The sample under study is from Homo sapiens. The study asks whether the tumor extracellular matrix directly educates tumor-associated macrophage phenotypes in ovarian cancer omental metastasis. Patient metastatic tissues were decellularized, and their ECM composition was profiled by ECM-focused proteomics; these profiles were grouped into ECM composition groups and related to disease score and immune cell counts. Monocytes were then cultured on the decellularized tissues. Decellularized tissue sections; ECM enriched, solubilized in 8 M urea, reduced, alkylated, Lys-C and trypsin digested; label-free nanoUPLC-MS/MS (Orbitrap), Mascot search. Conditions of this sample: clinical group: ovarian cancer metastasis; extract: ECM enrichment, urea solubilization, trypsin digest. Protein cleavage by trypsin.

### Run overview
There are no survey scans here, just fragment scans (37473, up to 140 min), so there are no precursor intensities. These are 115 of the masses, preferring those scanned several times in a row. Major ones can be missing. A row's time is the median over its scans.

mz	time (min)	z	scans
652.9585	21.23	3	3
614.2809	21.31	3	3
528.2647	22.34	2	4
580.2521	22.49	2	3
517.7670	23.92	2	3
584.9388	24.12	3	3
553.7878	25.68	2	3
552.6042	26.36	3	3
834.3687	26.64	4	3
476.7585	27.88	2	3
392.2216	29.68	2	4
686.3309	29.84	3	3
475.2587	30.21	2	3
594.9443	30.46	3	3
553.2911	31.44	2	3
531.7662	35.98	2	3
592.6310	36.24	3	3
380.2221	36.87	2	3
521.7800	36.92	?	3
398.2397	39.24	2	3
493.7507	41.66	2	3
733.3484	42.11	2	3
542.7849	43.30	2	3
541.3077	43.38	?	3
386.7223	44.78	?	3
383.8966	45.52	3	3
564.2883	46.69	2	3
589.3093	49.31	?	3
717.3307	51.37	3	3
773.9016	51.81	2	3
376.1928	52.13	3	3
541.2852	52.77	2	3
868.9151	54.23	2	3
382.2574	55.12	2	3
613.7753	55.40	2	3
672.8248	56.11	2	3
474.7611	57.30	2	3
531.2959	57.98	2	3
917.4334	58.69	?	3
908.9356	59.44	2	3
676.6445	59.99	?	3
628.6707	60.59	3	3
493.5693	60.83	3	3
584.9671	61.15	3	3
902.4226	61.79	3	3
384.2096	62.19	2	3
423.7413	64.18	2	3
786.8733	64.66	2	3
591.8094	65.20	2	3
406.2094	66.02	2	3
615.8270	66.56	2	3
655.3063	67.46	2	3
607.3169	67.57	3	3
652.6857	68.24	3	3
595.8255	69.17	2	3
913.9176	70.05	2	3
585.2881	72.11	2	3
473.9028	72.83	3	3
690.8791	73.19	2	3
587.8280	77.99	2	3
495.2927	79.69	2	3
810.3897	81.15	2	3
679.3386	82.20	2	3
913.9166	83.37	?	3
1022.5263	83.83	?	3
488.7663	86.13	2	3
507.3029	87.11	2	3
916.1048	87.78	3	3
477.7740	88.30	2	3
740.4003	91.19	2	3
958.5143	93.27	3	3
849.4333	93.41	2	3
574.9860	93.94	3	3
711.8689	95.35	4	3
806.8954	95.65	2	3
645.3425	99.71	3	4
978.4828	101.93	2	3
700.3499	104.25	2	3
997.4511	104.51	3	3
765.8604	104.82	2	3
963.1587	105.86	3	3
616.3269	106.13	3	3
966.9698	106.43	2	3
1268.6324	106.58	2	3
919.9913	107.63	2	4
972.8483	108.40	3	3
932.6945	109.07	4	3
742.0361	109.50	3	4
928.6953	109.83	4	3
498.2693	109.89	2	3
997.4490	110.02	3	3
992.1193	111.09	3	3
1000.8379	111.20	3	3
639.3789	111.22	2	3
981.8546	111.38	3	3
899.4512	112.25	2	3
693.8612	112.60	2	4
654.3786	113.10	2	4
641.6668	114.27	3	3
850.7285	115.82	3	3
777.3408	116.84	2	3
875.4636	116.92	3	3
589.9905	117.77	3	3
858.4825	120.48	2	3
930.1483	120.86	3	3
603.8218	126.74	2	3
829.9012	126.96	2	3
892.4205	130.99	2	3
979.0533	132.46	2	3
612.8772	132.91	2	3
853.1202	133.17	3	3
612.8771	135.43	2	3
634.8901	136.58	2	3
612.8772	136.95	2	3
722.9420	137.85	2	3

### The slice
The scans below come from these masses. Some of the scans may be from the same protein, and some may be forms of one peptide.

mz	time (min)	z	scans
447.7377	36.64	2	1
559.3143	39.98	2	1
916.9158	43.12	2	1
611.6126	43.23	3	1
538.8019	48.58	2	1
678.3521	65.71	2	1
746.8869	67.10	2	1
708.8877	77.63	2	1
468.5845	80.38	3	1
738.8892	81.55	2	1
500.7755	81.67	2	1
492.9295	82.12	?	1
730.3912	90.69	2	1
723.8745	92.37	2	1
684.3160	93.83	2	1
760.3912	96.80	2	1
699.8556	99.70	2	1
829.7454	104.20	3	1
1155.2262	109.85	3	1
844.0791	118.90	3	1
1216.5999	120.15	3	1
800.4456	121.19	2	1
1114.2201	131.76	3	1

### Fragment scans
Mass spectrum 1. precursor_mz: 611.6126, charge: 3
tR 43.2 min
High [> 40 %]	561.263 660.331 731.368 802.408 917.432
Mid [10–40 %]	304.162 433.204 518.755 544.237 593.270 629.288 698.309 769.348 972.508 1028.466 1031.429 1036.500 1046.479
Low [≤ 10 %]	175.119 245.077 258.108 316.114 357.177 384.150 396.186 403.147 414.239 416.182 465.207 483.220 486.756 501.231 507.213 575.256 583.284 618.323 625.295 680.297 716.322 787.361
Assignment: LDQGSGASAEDAAVQEER, very strong
Protein: Perilipin-4 (PLIN4, Q96Q06)
Ion assignments: y1 (175.12) | internal ED (245.08) | internal QE (258.11) | y2 (304.16) | internal AED (316.11) | b3 (357.18) | b4-H2O (396.19) | internal SAED (403.15) | y3-NH3 (416.18) | y3 (433.20) | b5-H2O (483.22) | b5 (501.23) | y4-NH3 (544.24) | y4 (561.26) | b7 (629.29) | y5 (660.33) | b8-H2O (698.31) | b8 (716.32) | y6 (731.37) | b9-H2O (769.35) | b9 (787.36) | y7 (802.41) | y8 (917.43) | y9-H2O (1028.47) | b11 (1031.43) | y9 (1046.48)

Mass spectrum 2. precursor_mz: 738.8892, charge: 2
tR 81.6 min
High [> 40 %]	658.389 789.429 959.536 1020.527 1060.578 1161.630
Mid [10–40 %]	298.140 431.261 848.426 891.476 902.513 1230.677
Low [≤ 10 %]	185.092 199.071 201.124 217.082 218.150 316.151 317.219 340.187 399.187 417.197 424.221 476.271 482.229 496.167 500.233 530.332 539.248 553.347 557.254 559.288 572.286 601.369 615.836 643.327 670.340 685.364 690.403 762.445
Assignment: DTVTTGLMGAVNVAK, very strong
Protein: Perilipin-4 (PLIN4, Q96Q06)
Ion assignments: b2-H2O (199.07) | y2-NH3 (201.12) | b2 (217.08) | y2 (218.15) | b3-H2O (298.14) | b3 (316.15) | y3 (317.22) | b4-H2O (399.19) | b4 (417.20) | y4 (431.26) | b5-H2O (500.23) | y5 (530.33) | b6-H2O (557.25) | y6 (601.37) | y7 (658.39) | b7-H2O (670.34) | y8 (789.43) | y9 (902.51) | y10 (959.54) | y11 (1060.58) | y12 (1161.63)

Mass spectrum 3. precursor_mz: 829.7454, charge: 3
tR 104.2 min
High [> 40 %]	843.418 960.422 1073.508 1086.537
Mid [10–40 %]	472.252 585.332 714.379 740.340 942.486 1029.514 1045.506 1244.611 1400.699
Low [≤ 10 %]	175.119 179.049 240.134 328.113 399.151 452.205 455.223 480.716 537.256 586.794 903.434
Assignment: HSLC(cam)ELYGIVASAGSVEELPAER, very strong
Protein: Perilipin-4 (PLIN4, Q96Q06)
Ion assignments: y1 (175.12) | b7++ (452.21) | y4-NH3 (455.22) | y4 (472.25) | b8++ (480.72) | b9++ (537.26) | y5 (585.33) | b10++ (586.79) | y6 (714.38) | b6 (740.34) | y7 (843.42) | y8 (942.49) | b8 (960.42) | y9 (1029.51) | a9 (1045.51) | b9 (1073.51) | y10 (1086.54) | y12 (1244.61)

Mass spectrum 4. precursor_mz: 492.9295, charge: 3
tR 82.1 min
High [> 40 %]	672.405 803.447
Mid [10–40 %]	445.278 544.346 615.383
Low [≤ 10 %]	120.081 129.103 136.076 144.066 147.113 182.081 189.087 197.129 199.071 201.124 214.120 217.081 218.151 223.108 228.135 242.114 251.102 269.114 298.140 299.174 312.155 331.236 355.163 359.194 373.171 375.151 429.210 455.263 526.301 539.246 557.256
Assignment: DTVTTGVMGAVNLAK, very strong
Protein: Perilipin-4 (PLIN4, Q96Q06)
Ion assignments: y1-H2O (129.10) | y1 (147.11) | a2 (189.09) | b2-H2O (199.07) | y2-NH3 (201.12) | internal VN (214.12) | b2 (217.08) | y2 (218.15) | internal NL (228.14) | b3-H2O (298.14) | internal NLA (299.17) | y3 (331.24) | internal VTTG (359.19) | y4 (445.28) | y5 (544.35) | b6-H2O (557.26) | y6 (615.38) | y7 (672.41) | y8 (803.45)

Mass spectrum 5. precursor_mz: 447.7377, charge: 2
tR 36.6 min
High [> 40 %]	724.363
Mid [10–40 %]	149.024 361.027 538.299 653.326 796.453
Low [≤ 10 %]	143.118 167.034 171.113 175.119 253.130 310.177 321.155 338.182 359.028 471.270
Assignment: AVADTVYR, very strong
Protein: Unconventional myosin-Ic (MYO1C, O00159)
Ion assignments: a2 (143.12) | b2 (171.11) | y1 (175.12) | y2-NH3 (321.16) | y2 (338.18) | y4 (538.30) | y5 (653.33) | y6 (724.36)

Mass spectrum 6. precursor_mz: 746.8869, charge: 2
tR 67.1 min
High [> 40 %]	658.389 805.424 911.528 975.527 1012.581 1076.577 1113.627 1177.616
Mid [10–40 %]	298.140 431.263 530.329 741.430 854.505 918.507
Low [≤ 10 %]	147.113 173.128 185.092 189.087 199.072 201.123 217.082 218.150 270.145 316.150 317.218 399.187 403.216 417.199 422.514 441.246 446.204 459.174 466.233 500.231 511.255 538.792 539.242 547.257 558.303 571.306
Against scan 2, the neutral mass is about 16.00 Da heavier. Recurring here: that scan's b2, b3, b4, y2, y3, y4, y5 and y7. Shifted by that mass: that scan's y8 to 805.42, y9 to 918.51, y10 to 975.53, y11 to 1076.58, y12 to 1177.62.
Assignment: DTVTTGLM(ox)GAVNVAK, very strong
Protein: Perilipin-4 (PLIN4, Q96Q06)
Ion assignments: y1 (147.11) | a2 (189.09) | b2-H2O (199.07) | y2-NH3 (201.12) | b2 (217.08) | y2 (218.15) | b3-H2O (298.14) | b3 (316.15) | y3 (317.22) | b4-H2O (399.19) | y8++ (403.22) | b4 (417.20) | y4 (431.26) | b5-H2O (500.23) | y5 (530.33) | y11++ (538.79) | y7 (658.39) | y8-CH4SO (741.43) | y8 (805.42) | y9-CH4SO (854.51) | y10-CH4SO (911.53) | y9 (918.51) | y10 (975.53) | y11-CH4SO (1012.58) | y11 (1076.58) | y12-CH4SO (1113.63) | y12 (1177.62)

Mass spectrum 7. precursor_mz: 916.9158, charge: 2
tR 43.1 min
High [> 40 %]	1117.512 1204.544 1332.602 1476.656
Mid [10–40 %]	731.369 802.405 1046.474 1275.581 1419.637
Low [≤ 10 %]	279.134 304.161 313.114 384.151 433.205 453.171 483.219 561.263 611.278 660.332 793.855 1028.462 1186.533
Same neutral mass as scan 1, at another charge and at about the same time. Recurring here: that scan's y2, y3, y4, y5, y6, y7 and y9.
Assignment: LDQGSGASAEDAAVQEER, very strong
Protein: Perilipin-4 (PLIN4, Q96Q06)
Ion assignments: y2 (304.16) | y3 (433.21) | b5-H2O (483.22) | y4 (561.26) | b7-H2O (611.28) | y5 (660.33) | y6 (731.37) | y16-H2O++ (793.86) | y7 (802.41) | y9-H2O (1028.46) | y9 (1046.47) | y10 (1117.51) | y11-H2O (1186.53) | y11 (1204.54) | y12 (1275.58) | y13 (1332.60) | y14 (1419.64) | y15 (1476.66)

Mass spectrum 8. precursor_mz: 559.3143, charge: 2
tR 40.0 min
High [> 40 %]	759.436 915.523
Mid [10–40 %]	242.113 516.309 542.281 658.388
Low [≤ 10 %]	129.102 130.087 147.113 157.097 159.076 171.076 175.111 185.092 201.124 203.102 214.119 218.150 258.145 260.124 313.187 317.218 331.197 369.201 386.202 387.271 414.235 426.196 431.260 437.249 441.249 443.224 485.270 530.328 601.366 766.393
Assignment: TTGVTGAVNVAK, very strong
Protein: Perilipin-4 (PLIN4, Q96Q06)
Ion assignments: y1-H2O (129.10) | y1-NH3 (130.09) | y1 (147.11) | internal GV (157.10) | internal TG (159.08) | b2-H2O (185.09) | y2-NH3 (201.12) | b2 (203.10) | internal VN (214.12) | y2 (218.15) | b3-H2O (242.11) | internal TGV (258.15) | b3 (260.12) | internal VNV (313.19) | y3 (317.22) | y4-NH3 (414.24) | y4 (431.26) | y5 (530.33) | y6 (601.37) | y7 (658.39) | y8 (759.44) | y10 (915.52)

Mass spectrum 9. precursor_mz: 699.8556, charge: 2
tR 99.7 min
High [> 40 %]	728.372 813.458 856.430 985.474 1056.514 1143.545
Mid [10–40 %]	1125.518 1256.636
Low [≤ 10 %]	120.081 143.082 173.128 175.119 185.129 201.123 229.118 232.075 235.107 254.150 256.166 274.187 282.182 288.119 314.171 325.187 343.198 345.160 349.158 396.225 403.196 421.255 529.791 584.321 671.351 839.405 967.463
Assignment: (carb)-VLSAEQGSYFVR, strong
Protein: Perilipin-4 (PLIN4, Q96Q06)
Ion assignments: imm F (120.08) | b1 (143.08) | internal LS-CO (173.13) | y1 (175.12) | internal LS (201.12) | b2 (256.17) | y2 (274.19) | internal SAE (288.12) | b3-H2O (325.19) | b3 (343.20) | b4-H2O (396.23) | y3 (421.26) | y4 (584.32) | y5 (671.35) | y7-NH3 (839.41) | y7 (856.43) | y8-H2O (967.46) | y8 (985.47) | y9 (1056.51) | b10 (1125.52) | y10 (1143.55) | y11 (1256.64)

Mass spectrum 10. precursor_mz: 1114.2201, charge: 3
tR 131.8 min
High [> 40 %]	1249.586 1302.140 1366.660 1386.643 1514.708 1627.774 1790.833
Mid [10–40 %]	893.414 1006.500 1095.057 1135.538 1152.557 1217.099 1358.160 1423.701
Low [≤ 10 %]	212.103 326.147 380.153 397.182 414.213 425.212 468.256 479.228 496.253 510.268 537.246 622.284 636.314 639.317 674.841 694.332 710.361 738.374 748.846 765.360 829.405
Assignment: VPNNALEGLEN(deam)LTALYLQHNEIQEVGSSMR, very strong
Protein: Fibromodulin (FMOD, Q06828)
Ion assignments: internal PN (212.10) | internal PNN (326.15) | internal PNNA (397.18) | b4 (425.21) | a5 (468.26) | b5-NH3 (479.23) | b5 (496.25) | internal PNNAL (510.27) | y5 (537.25) | y6 (636.31) | b7 (738.37) | y13-H2O++ (748.85) | y7 (765.36) | y8 (893.41) | y9 (1006.50) | y19++ (1095.06) | y10 (1135.54) | b11 (1152.56) | y21++ (1217.10) | y11 (1249.59) | y23++ (1302.14) | y24-NH3++ (1358.16) | y12 (1386.64) | y13 (1514.71) | y14 (1627.77) | y15 (1790.83)

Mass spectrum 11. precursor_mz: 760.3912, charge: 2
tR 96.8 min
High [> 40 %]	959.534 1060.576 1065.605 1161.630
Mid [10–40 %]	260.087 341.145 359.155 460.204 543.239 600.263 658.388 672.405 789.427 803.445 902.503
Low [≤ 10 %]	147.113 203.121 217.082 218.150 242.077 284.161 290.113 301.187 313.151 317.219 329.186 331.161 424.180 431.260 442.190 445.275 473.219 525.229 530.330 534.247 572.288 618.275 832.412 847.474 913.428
Compared with scan 2, this peptide measures about 43.00 Da heavier. Shared peaks include that scan's y4, y5, y7, y8, y9, y10, y11 and y12. Shifted by that mass: scan 2's b2 to 260.09, b3 to 359.16, b4 to 460.20.
Assignment: (carb)-DTVTTGLMGAVNVAK, strong
Protein: Perilipin-4 (PLIN4, Q96Q06)
Ion assignments: y1 (147.11) | y2 (218.15) | b2-H2O (242.08) | b2 (260.09) | y3 (317.22) | a3 (331.16) | b3-H2O (341.15) | b3 (359.16) | y4 (431.26) | b4-H2O (442.19) | b4 (460.20) | y5 (530.33) | b5-H2O (543.24) | b6-H2O (600.26) | b6 (618.28) | y7 (658.39) | y8 (789.43) | y9 (902.50) | y10 (959.53) | y11 (1060.58) | y12 (1161.63)

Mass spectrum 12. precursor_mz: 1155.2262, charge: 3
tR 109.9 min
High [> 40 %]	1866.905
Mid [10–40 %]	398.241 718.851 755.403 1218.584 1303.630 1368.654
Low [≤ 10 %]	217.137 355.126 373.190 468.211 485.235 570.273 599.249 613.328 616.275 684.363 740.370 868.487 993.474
Assignment: MLQNELEGLGDIFHPMNAEEQAQLAASQPGPK, strong
Protein: Perilipin-4 (PLIN4, Q96Q06)
Ion assignments: a2 (217.14) | b3 (373.19) | y4 (398.24) | internal LQNE (485.24) | b5-NH3 (599.25) | y6 (613.33) | b5 (616.28) | y7 (684.36) | y14-NH3++ (718.85) | y8 (755.40) | y9 (868.49) | y19-H2O++ (993.47) | y23++ (1218.58) | y25++ (1303.63) | y18 (1866.91)

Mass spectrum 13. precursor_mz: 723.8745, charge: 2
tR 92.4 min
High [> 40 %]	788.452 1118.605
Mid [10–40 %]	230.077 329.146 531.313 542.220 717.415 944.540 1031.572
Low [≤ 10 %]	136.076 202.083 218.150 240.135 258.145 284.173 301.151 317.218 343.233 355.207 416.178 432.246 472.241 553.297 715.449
Assignment: (carb)-DAVSSGVASVVDVAK, strong
Protein: Perilipin-4 (PLIN4, Q96Q06)
Ion assignments: a2 (202.08) | y2 (218.15) | b2 (230.08) | internal AVS-H2O (240.14) | internal AVS (258.15) | a3 (301.15) | y3 (317.22) | b3 (329.15) | b4 (416.18) | y4 (432.25) | y5 (531.31) | b6-H2O (542.22) | y7 (717.42) | y8 (788.45) | y10 (944.54) | y11 (1031.57) | y12 (1118.61)

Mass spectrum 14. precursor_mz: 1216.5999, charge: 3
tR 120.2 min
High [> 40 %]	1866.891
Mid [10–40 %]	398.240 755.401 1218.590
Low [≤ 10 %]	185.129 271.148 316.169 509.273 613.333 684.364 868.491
Against scan 12, this peptide measures about 184.12 Da heavier. The peaks in common include that scan's y4, y6, y7, y8, y9, y18 and y23++.
Assignment: LAMLQNELEGLGDIFHPMNAEEQAQLAASQPGPK, strong
Protein: Perilipin-4 (PLIN4, Q96Q06)
Ion assignments: b2 (185.13) | b3 (316.17) | y4 (398.24) | y5-NH3 (509.27) | y6 (613.33) | y7 (684.36) | y8 (755.40) | y9 (868.49) | y23++ (1218.59) | y18 (1866.89)

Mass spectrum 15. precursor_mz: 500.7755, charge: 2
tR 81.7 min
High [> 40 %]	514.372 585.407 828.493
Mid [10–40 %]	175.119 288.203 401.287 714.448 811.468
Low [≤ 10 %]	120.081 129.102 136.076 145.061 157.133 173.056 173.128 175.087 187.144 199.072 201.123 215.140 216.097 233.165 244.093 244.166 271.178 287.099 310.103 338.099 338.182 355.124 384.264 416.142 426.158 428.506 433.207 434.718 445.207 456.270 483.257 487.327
Assignment: (carb)-ENEALLLR, strong
Protein: Fermitin family homolog 2 (FERMT2, Q96AC1)
Ion assignments: a1 (145.06) | b1 (173.06) | y1 (175.12) | internal NE-CO (216.10) | internal NE (244.09) | y2-NH3 (271.18) | b2 (287.10) | y2 (288.20) | y3-NH3 (384.26) | y3 (401.29) | b3 (416.14) | y4 (514.37) | y5 (585.41) | y6 (714.45) | y7-NH3 (811.47) | y7 (828.49)

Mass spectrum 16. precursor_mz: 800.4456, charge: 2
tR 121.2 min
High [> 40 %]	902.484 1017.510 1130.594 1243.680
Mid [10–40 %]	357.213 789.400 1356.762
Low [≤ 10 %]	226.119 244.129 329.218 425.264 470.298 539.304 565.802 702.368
Assignment: (carb)-SLILLDLSYNHLR, strong
Protein: Fibromodulin (FMOD, Q06828)
Ion assignments: b2-H2O (226.12) | b2 (244.13) | a3 (329.22) | b3 (357.21) | y3 (425.26) | b4 (470.30) | y4 (539.30) | y9++ (565.80) | y5 (702.37) | y6 (789.40) | y7 (902.48) | y8 (1017.51) | y9 (1130.59) | y10 (1243.68) | y11 (1356.76)

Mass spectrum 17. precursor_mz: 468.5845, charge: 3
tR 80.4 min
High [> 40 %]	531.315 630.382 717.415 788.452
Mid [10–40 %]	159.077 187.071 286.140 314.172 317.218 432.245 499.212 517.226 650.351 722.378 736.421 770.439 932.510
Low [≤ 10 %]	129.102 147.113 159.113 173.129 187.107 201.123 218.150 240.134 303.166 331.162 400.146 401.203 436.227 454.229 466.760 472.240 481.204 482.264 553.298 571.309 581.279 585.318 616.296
Relative to scan 13, this peptide measures about 43.00 Da lighter. The peaks in common include scan 13's y2, y3, y4, y5, y7 and y8. Moved by the same mass: scan 13's b2 to 187.07, b3 to 286.14.
Assignment: DAVSSGVASVVDVAK, very strong
Protein: Perilipin-4 (PLIN4, Q96Q06)
Ion assignments: y1-H2O (129.10) | y1 (147.11) | a2 (159.08) | y3++ (159.11) | b2 (187.07) | internal VS (187.11) | y2-NH3 (201.12) | y2 (218.15) | b3 (286.14) | internal VVD (314.17) | y3 (317.22) | internal VSSG (331.16) | internal SVVD (401.20) | y4 (432.25) | b6-H2O (499.21) | b6 (517.23) | y5 (531.32) | b7 (616.30) | y6 (630.38) | y7 (717.42) | y8-H2O (770.44) | y8 (788.45)

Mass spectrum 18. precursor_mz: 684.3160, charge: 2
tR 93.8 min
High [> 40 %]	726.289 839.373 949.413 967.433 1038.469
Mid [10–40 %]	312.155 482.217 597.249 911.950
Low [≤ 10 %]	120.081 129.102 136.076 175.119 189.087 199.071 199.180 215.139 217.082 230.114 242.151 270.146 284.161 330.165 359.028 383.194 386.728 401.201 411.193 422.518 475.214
Assignment: DTLAQLQ(deam)DC(cam)FR, very strong
Protein: Perilipin-4 (PLIN4, Q96Q06)
Ion assignments: imm F (120.08) | y1 (175.12) | a2 (189.09) | b2-H2O (199.07) | internal TL (215.14) | b2 (217.08) | internal QL (242.15) | b3-H2O (312.16) | b3 (330.17) | b4-H2O (383.19) | b4 (401.20) | y7-H2O++ (475.21) | y3 (482.22) | y4 (597.25) | y5 (726.29) | y6 (839.37) | y7-H2O (949.41) | y7 (967.43) | y8 (1038.47)

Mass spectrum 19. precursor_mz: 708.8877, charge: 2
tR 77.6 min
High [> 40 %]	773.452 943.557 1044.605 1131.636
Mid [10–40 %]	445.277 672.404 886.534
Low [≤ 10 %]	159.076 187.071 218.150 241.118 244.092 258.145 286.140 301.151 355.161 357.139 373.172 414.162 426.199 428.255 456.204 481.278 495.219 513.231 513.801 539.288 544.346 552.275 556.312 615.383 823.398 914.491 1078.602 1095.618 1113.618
Assignment: DAVSTGLTGAVNLAK, very strong
Protein: Perilipin-4 (PLIN4, Q96Q06)
Ion assignments: a2 (159.08) | b2 (187.07) | y2 (218.15) | a3 (258.15) | b3 (286.14) | b4-H2O (355.16) | b4 (373.17) | y4-NH3 (428.26) | y4 (445.28) | b5-H2O (456.20) | b6-H2O (513.23) | y11-H2O++ (513.80) | y5 (544.35) | y6 (615.38) | y7 (672.40) | y8 (773.45) | y9 (886.53) | y10 (943.56) | y11 (1044.61) | y12-H2O (1113.62) | y12 (1131.64)

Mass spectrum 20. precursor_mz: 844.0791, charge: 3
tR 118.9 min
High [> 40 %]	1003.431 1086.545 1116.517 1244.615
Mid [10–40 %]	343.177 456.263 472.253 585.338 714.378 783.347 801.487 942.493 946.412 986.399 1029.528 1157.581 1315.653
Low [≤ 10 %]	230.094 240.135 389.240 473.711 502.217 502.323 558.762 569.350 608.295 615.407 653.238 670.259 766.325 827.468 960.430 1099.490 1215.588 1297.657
Against scan 3, this peptide measures about 43.00 Da heavier. Shared peaks include scan 3's y4, y5, y6, y8, y9, y10 and y12. Shifted by that mass, divided by the ion's charge: that scan's b6 to 783.35, b7++ to 473.71, b8 to 1003.43, b8++ to 502.22, b9 to 1116.52.
Assignment: (carb)-HSLC(cam)ELYGIVASAGSVEELPAER, moderate
Protein: Perilipin-4 (PLIN4, Q96Q06), if the peptide is right
Ion assignments: y4 (472.25) | b7++ (473.71) | b8++ (502.22) | b9++ (558.76) | y5 (585.34) | b10++ (608.30) | b5 (670.26) | y6 (714.38) | b6 (783.35) | y8 (942.49) | b7 (946.41) | b8 (1003.43) | y9 (1029.53) | y10 (1086.55) | b9 (1116.52) | y11 (1157.58) | b10 (1215.59) | y12 (1244.62) | y13 (1315.65)

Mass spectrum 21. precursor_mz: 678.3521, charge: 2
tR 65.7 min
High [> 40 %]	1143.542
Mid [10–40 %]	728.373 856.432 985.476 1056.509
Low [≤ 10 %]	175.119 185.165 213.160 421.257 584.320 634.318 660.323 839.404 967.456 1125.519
Compared with scan 9, this peptide measures about 43.01 Da lighter. Recurring here: that scan's y1, y3, y4, y7, y8, y9 and y10. Moved by the same mass: that scan's b2 to 213.16.
Assignment: VLSAEQGSYFVR, very strong
Protein: Perilipin-4 (PLIN4, Q96Q06)
Ion assignments: y1 (175.12) | a2 (185.17) | b2 (213.16) | y3 (421.26) | y4 (584.32) | y6 (728.37) | y7-NH3 (839.40) | y7 (856.43) | y8-H2O (967.46) | y8 (985.48) | y9 (1056.51) | y10 (1143.54)

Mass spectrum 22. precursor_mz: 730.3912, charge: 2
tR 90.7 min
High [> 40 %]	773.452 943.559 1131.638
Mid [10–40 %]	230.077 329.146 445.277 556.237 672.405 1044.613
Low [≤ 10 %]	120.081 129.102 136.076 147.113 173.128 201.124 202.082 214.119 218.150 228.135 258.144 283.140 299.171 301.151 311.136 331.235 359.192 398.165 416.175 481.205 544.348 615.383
Against scan 19, the neutral mass is about 43.01 Da heavier. Recurring here: that scan's y4, y5, y6, y7, y8, y10, y11 and y12. Moved by the same mass: scan 19's b2 to 230.08, b3 to 329.15, b4 to 416.18.
Assignment: (carb)-DAVSTGLTGAVNLAK, strong
Protein: Perilipin-4 (PLIN4, Q96Q06)
Ion assignments: y1-H2O (129.10) | y1 (147.11) | y2-NH3 (201.12) | a2 (202.08) | internal VN (214.12) | y2 (218.15) | internal NL (228.14) | b2 (230.08) | internal AVS (258.14) | internal NLA (299.17) | a3 (301.15) | b3-H2O (311.14) | b3 (329.15) | y3 (331.24) | internal AVST (359.19) | b4-H2O (398.17) | b4 (416.18) | y4 (445.28) | y5 (544.35) | b6-H2O (556.24) | y6 (615.38) | y7 (672.41) | y8 (773.45) | y10 (943.56) | y11 (1044.61) | y12 (1131.64)

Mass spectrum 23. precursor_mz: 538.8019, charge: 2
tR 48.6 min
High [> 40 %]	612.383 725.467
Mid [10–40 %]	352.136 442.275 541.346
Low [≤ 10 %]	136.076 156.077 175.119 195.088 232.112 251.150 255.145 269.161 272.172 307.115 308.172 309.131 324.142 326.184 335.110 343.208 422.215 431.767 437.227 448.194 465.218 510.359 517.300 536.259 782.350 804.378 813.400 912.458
Assignment: (carb)-NGHLAVVAPR, strong
Protein: Unconventional myosin-Ic (MYO1C, O00159)
Ion assignments: y1 (175.12) | internal GH (195.09) | internal HL (251.15) | y2-NH3 (255.15) | y2 (272.17) | internal GHL (308.17) | a3 (324.14) | y3-NH3 (326.18) | b3-NH3 (335.11) | y3 (343.21) | b3 (352.14) | y8++ (431.77) | a4 (437.23) | y4 (442.28) | b4-NH3 (448.19) | b4 (465.22) | b5 (536.26) | y5 (541.35) | y6 (612.38) | y7 (725.47)

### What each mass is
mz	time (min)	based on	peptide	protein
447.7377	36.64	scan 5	AVADTVYR	MYO1C
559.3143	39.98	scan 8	TTGVTGAVNVAK	PLIN4
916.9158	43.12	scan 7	LDQGSGASAEDAAVQEER	PLIN4
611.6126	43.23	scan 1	LDQGSGASAEDAAVQEER	PLIN4
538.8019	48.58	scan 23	(carb)-NGHLAVVAPR	MYO1C
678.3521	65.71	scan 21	VLSAEQGSYFVR	PLIN4
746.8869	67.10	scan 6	DTVTTGLM(ox)GAVNVAK	PLIN4
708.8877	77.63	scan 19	DAVSTGLTGAVNLAK	PLIN4
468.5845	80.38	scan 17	DAVSSGVASVVDVAK	PLIN4
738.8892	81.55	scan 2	DTVTTGLMGAVNVAK	PLIN4
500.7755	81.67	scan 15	(carb)-ENEALLLR	FERMT2
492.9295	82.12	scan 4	DTVTTGVMGAVNLAK	PLIN4
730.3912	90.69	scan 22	(carb)-DAVSTGLTGAVNLAK	PLIN4
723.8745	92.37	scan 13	(carb)-DAVSSGVASVVDVAK	PLIN4
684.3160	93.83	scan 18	DTLAQLQ(deam)DC(cam)FR	PLIN4
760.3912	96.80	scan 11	(carb)-DTVTTGLMGAVNVAK	PLIN4
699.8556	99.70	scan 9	(carb)-VLSAEQGSYFVR	PLIN4
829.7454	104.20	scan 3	HSLC(cam)ELYGIVASAGSVEELPAER	PLIN4
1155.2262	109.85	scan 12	MLQNELEGLGDIFHPMNAEEQAQLAASQPGPK	PLIN4
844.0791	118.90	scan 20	(carb)-HSLC(cam)ELYGIVASAGSVEELPAER (uncertain)	PLIN4, if the peptide is right
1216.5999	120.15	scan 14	LAMLQNELEGLGDIFHPMNAEEQAQLAASQPGPK	PLIN4
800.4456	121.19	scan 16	(carb)-SLILLDLSYNHLR	FMOD
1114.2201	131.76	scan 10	VPNNALEGLEN(deam)LTALYLQHNEIQEVGSSMR	FMOD

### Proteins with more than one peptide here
- Scans 1, 2, 3, 4, 6, 7, 8, 9, 11, 12, 13, 14, 17, 18, 19, 21 and 22: 11 peptides of Perilipin-4 (PLIN4, Q96Q06). These scans cover residues 104-118, 203-217, 698-712, 896-910, 965-976, 1149-1194, 1223-1233, 1248-1265 and 1307-1329 of its 1371 residues. Scan 20 may belong here too.
- Scans 5 and 23: 2 peptides of Unconventional myosin-Ic (MYO1C, O00159). These scans cover residues 118-125 and 1050-1059 of its 1063 residues.
- Scans 10 and 16: 2 peptides of Fibromodulin (FMOD, Q06828). These scans cover residues 191-220 and 224-236 of its 376 residues.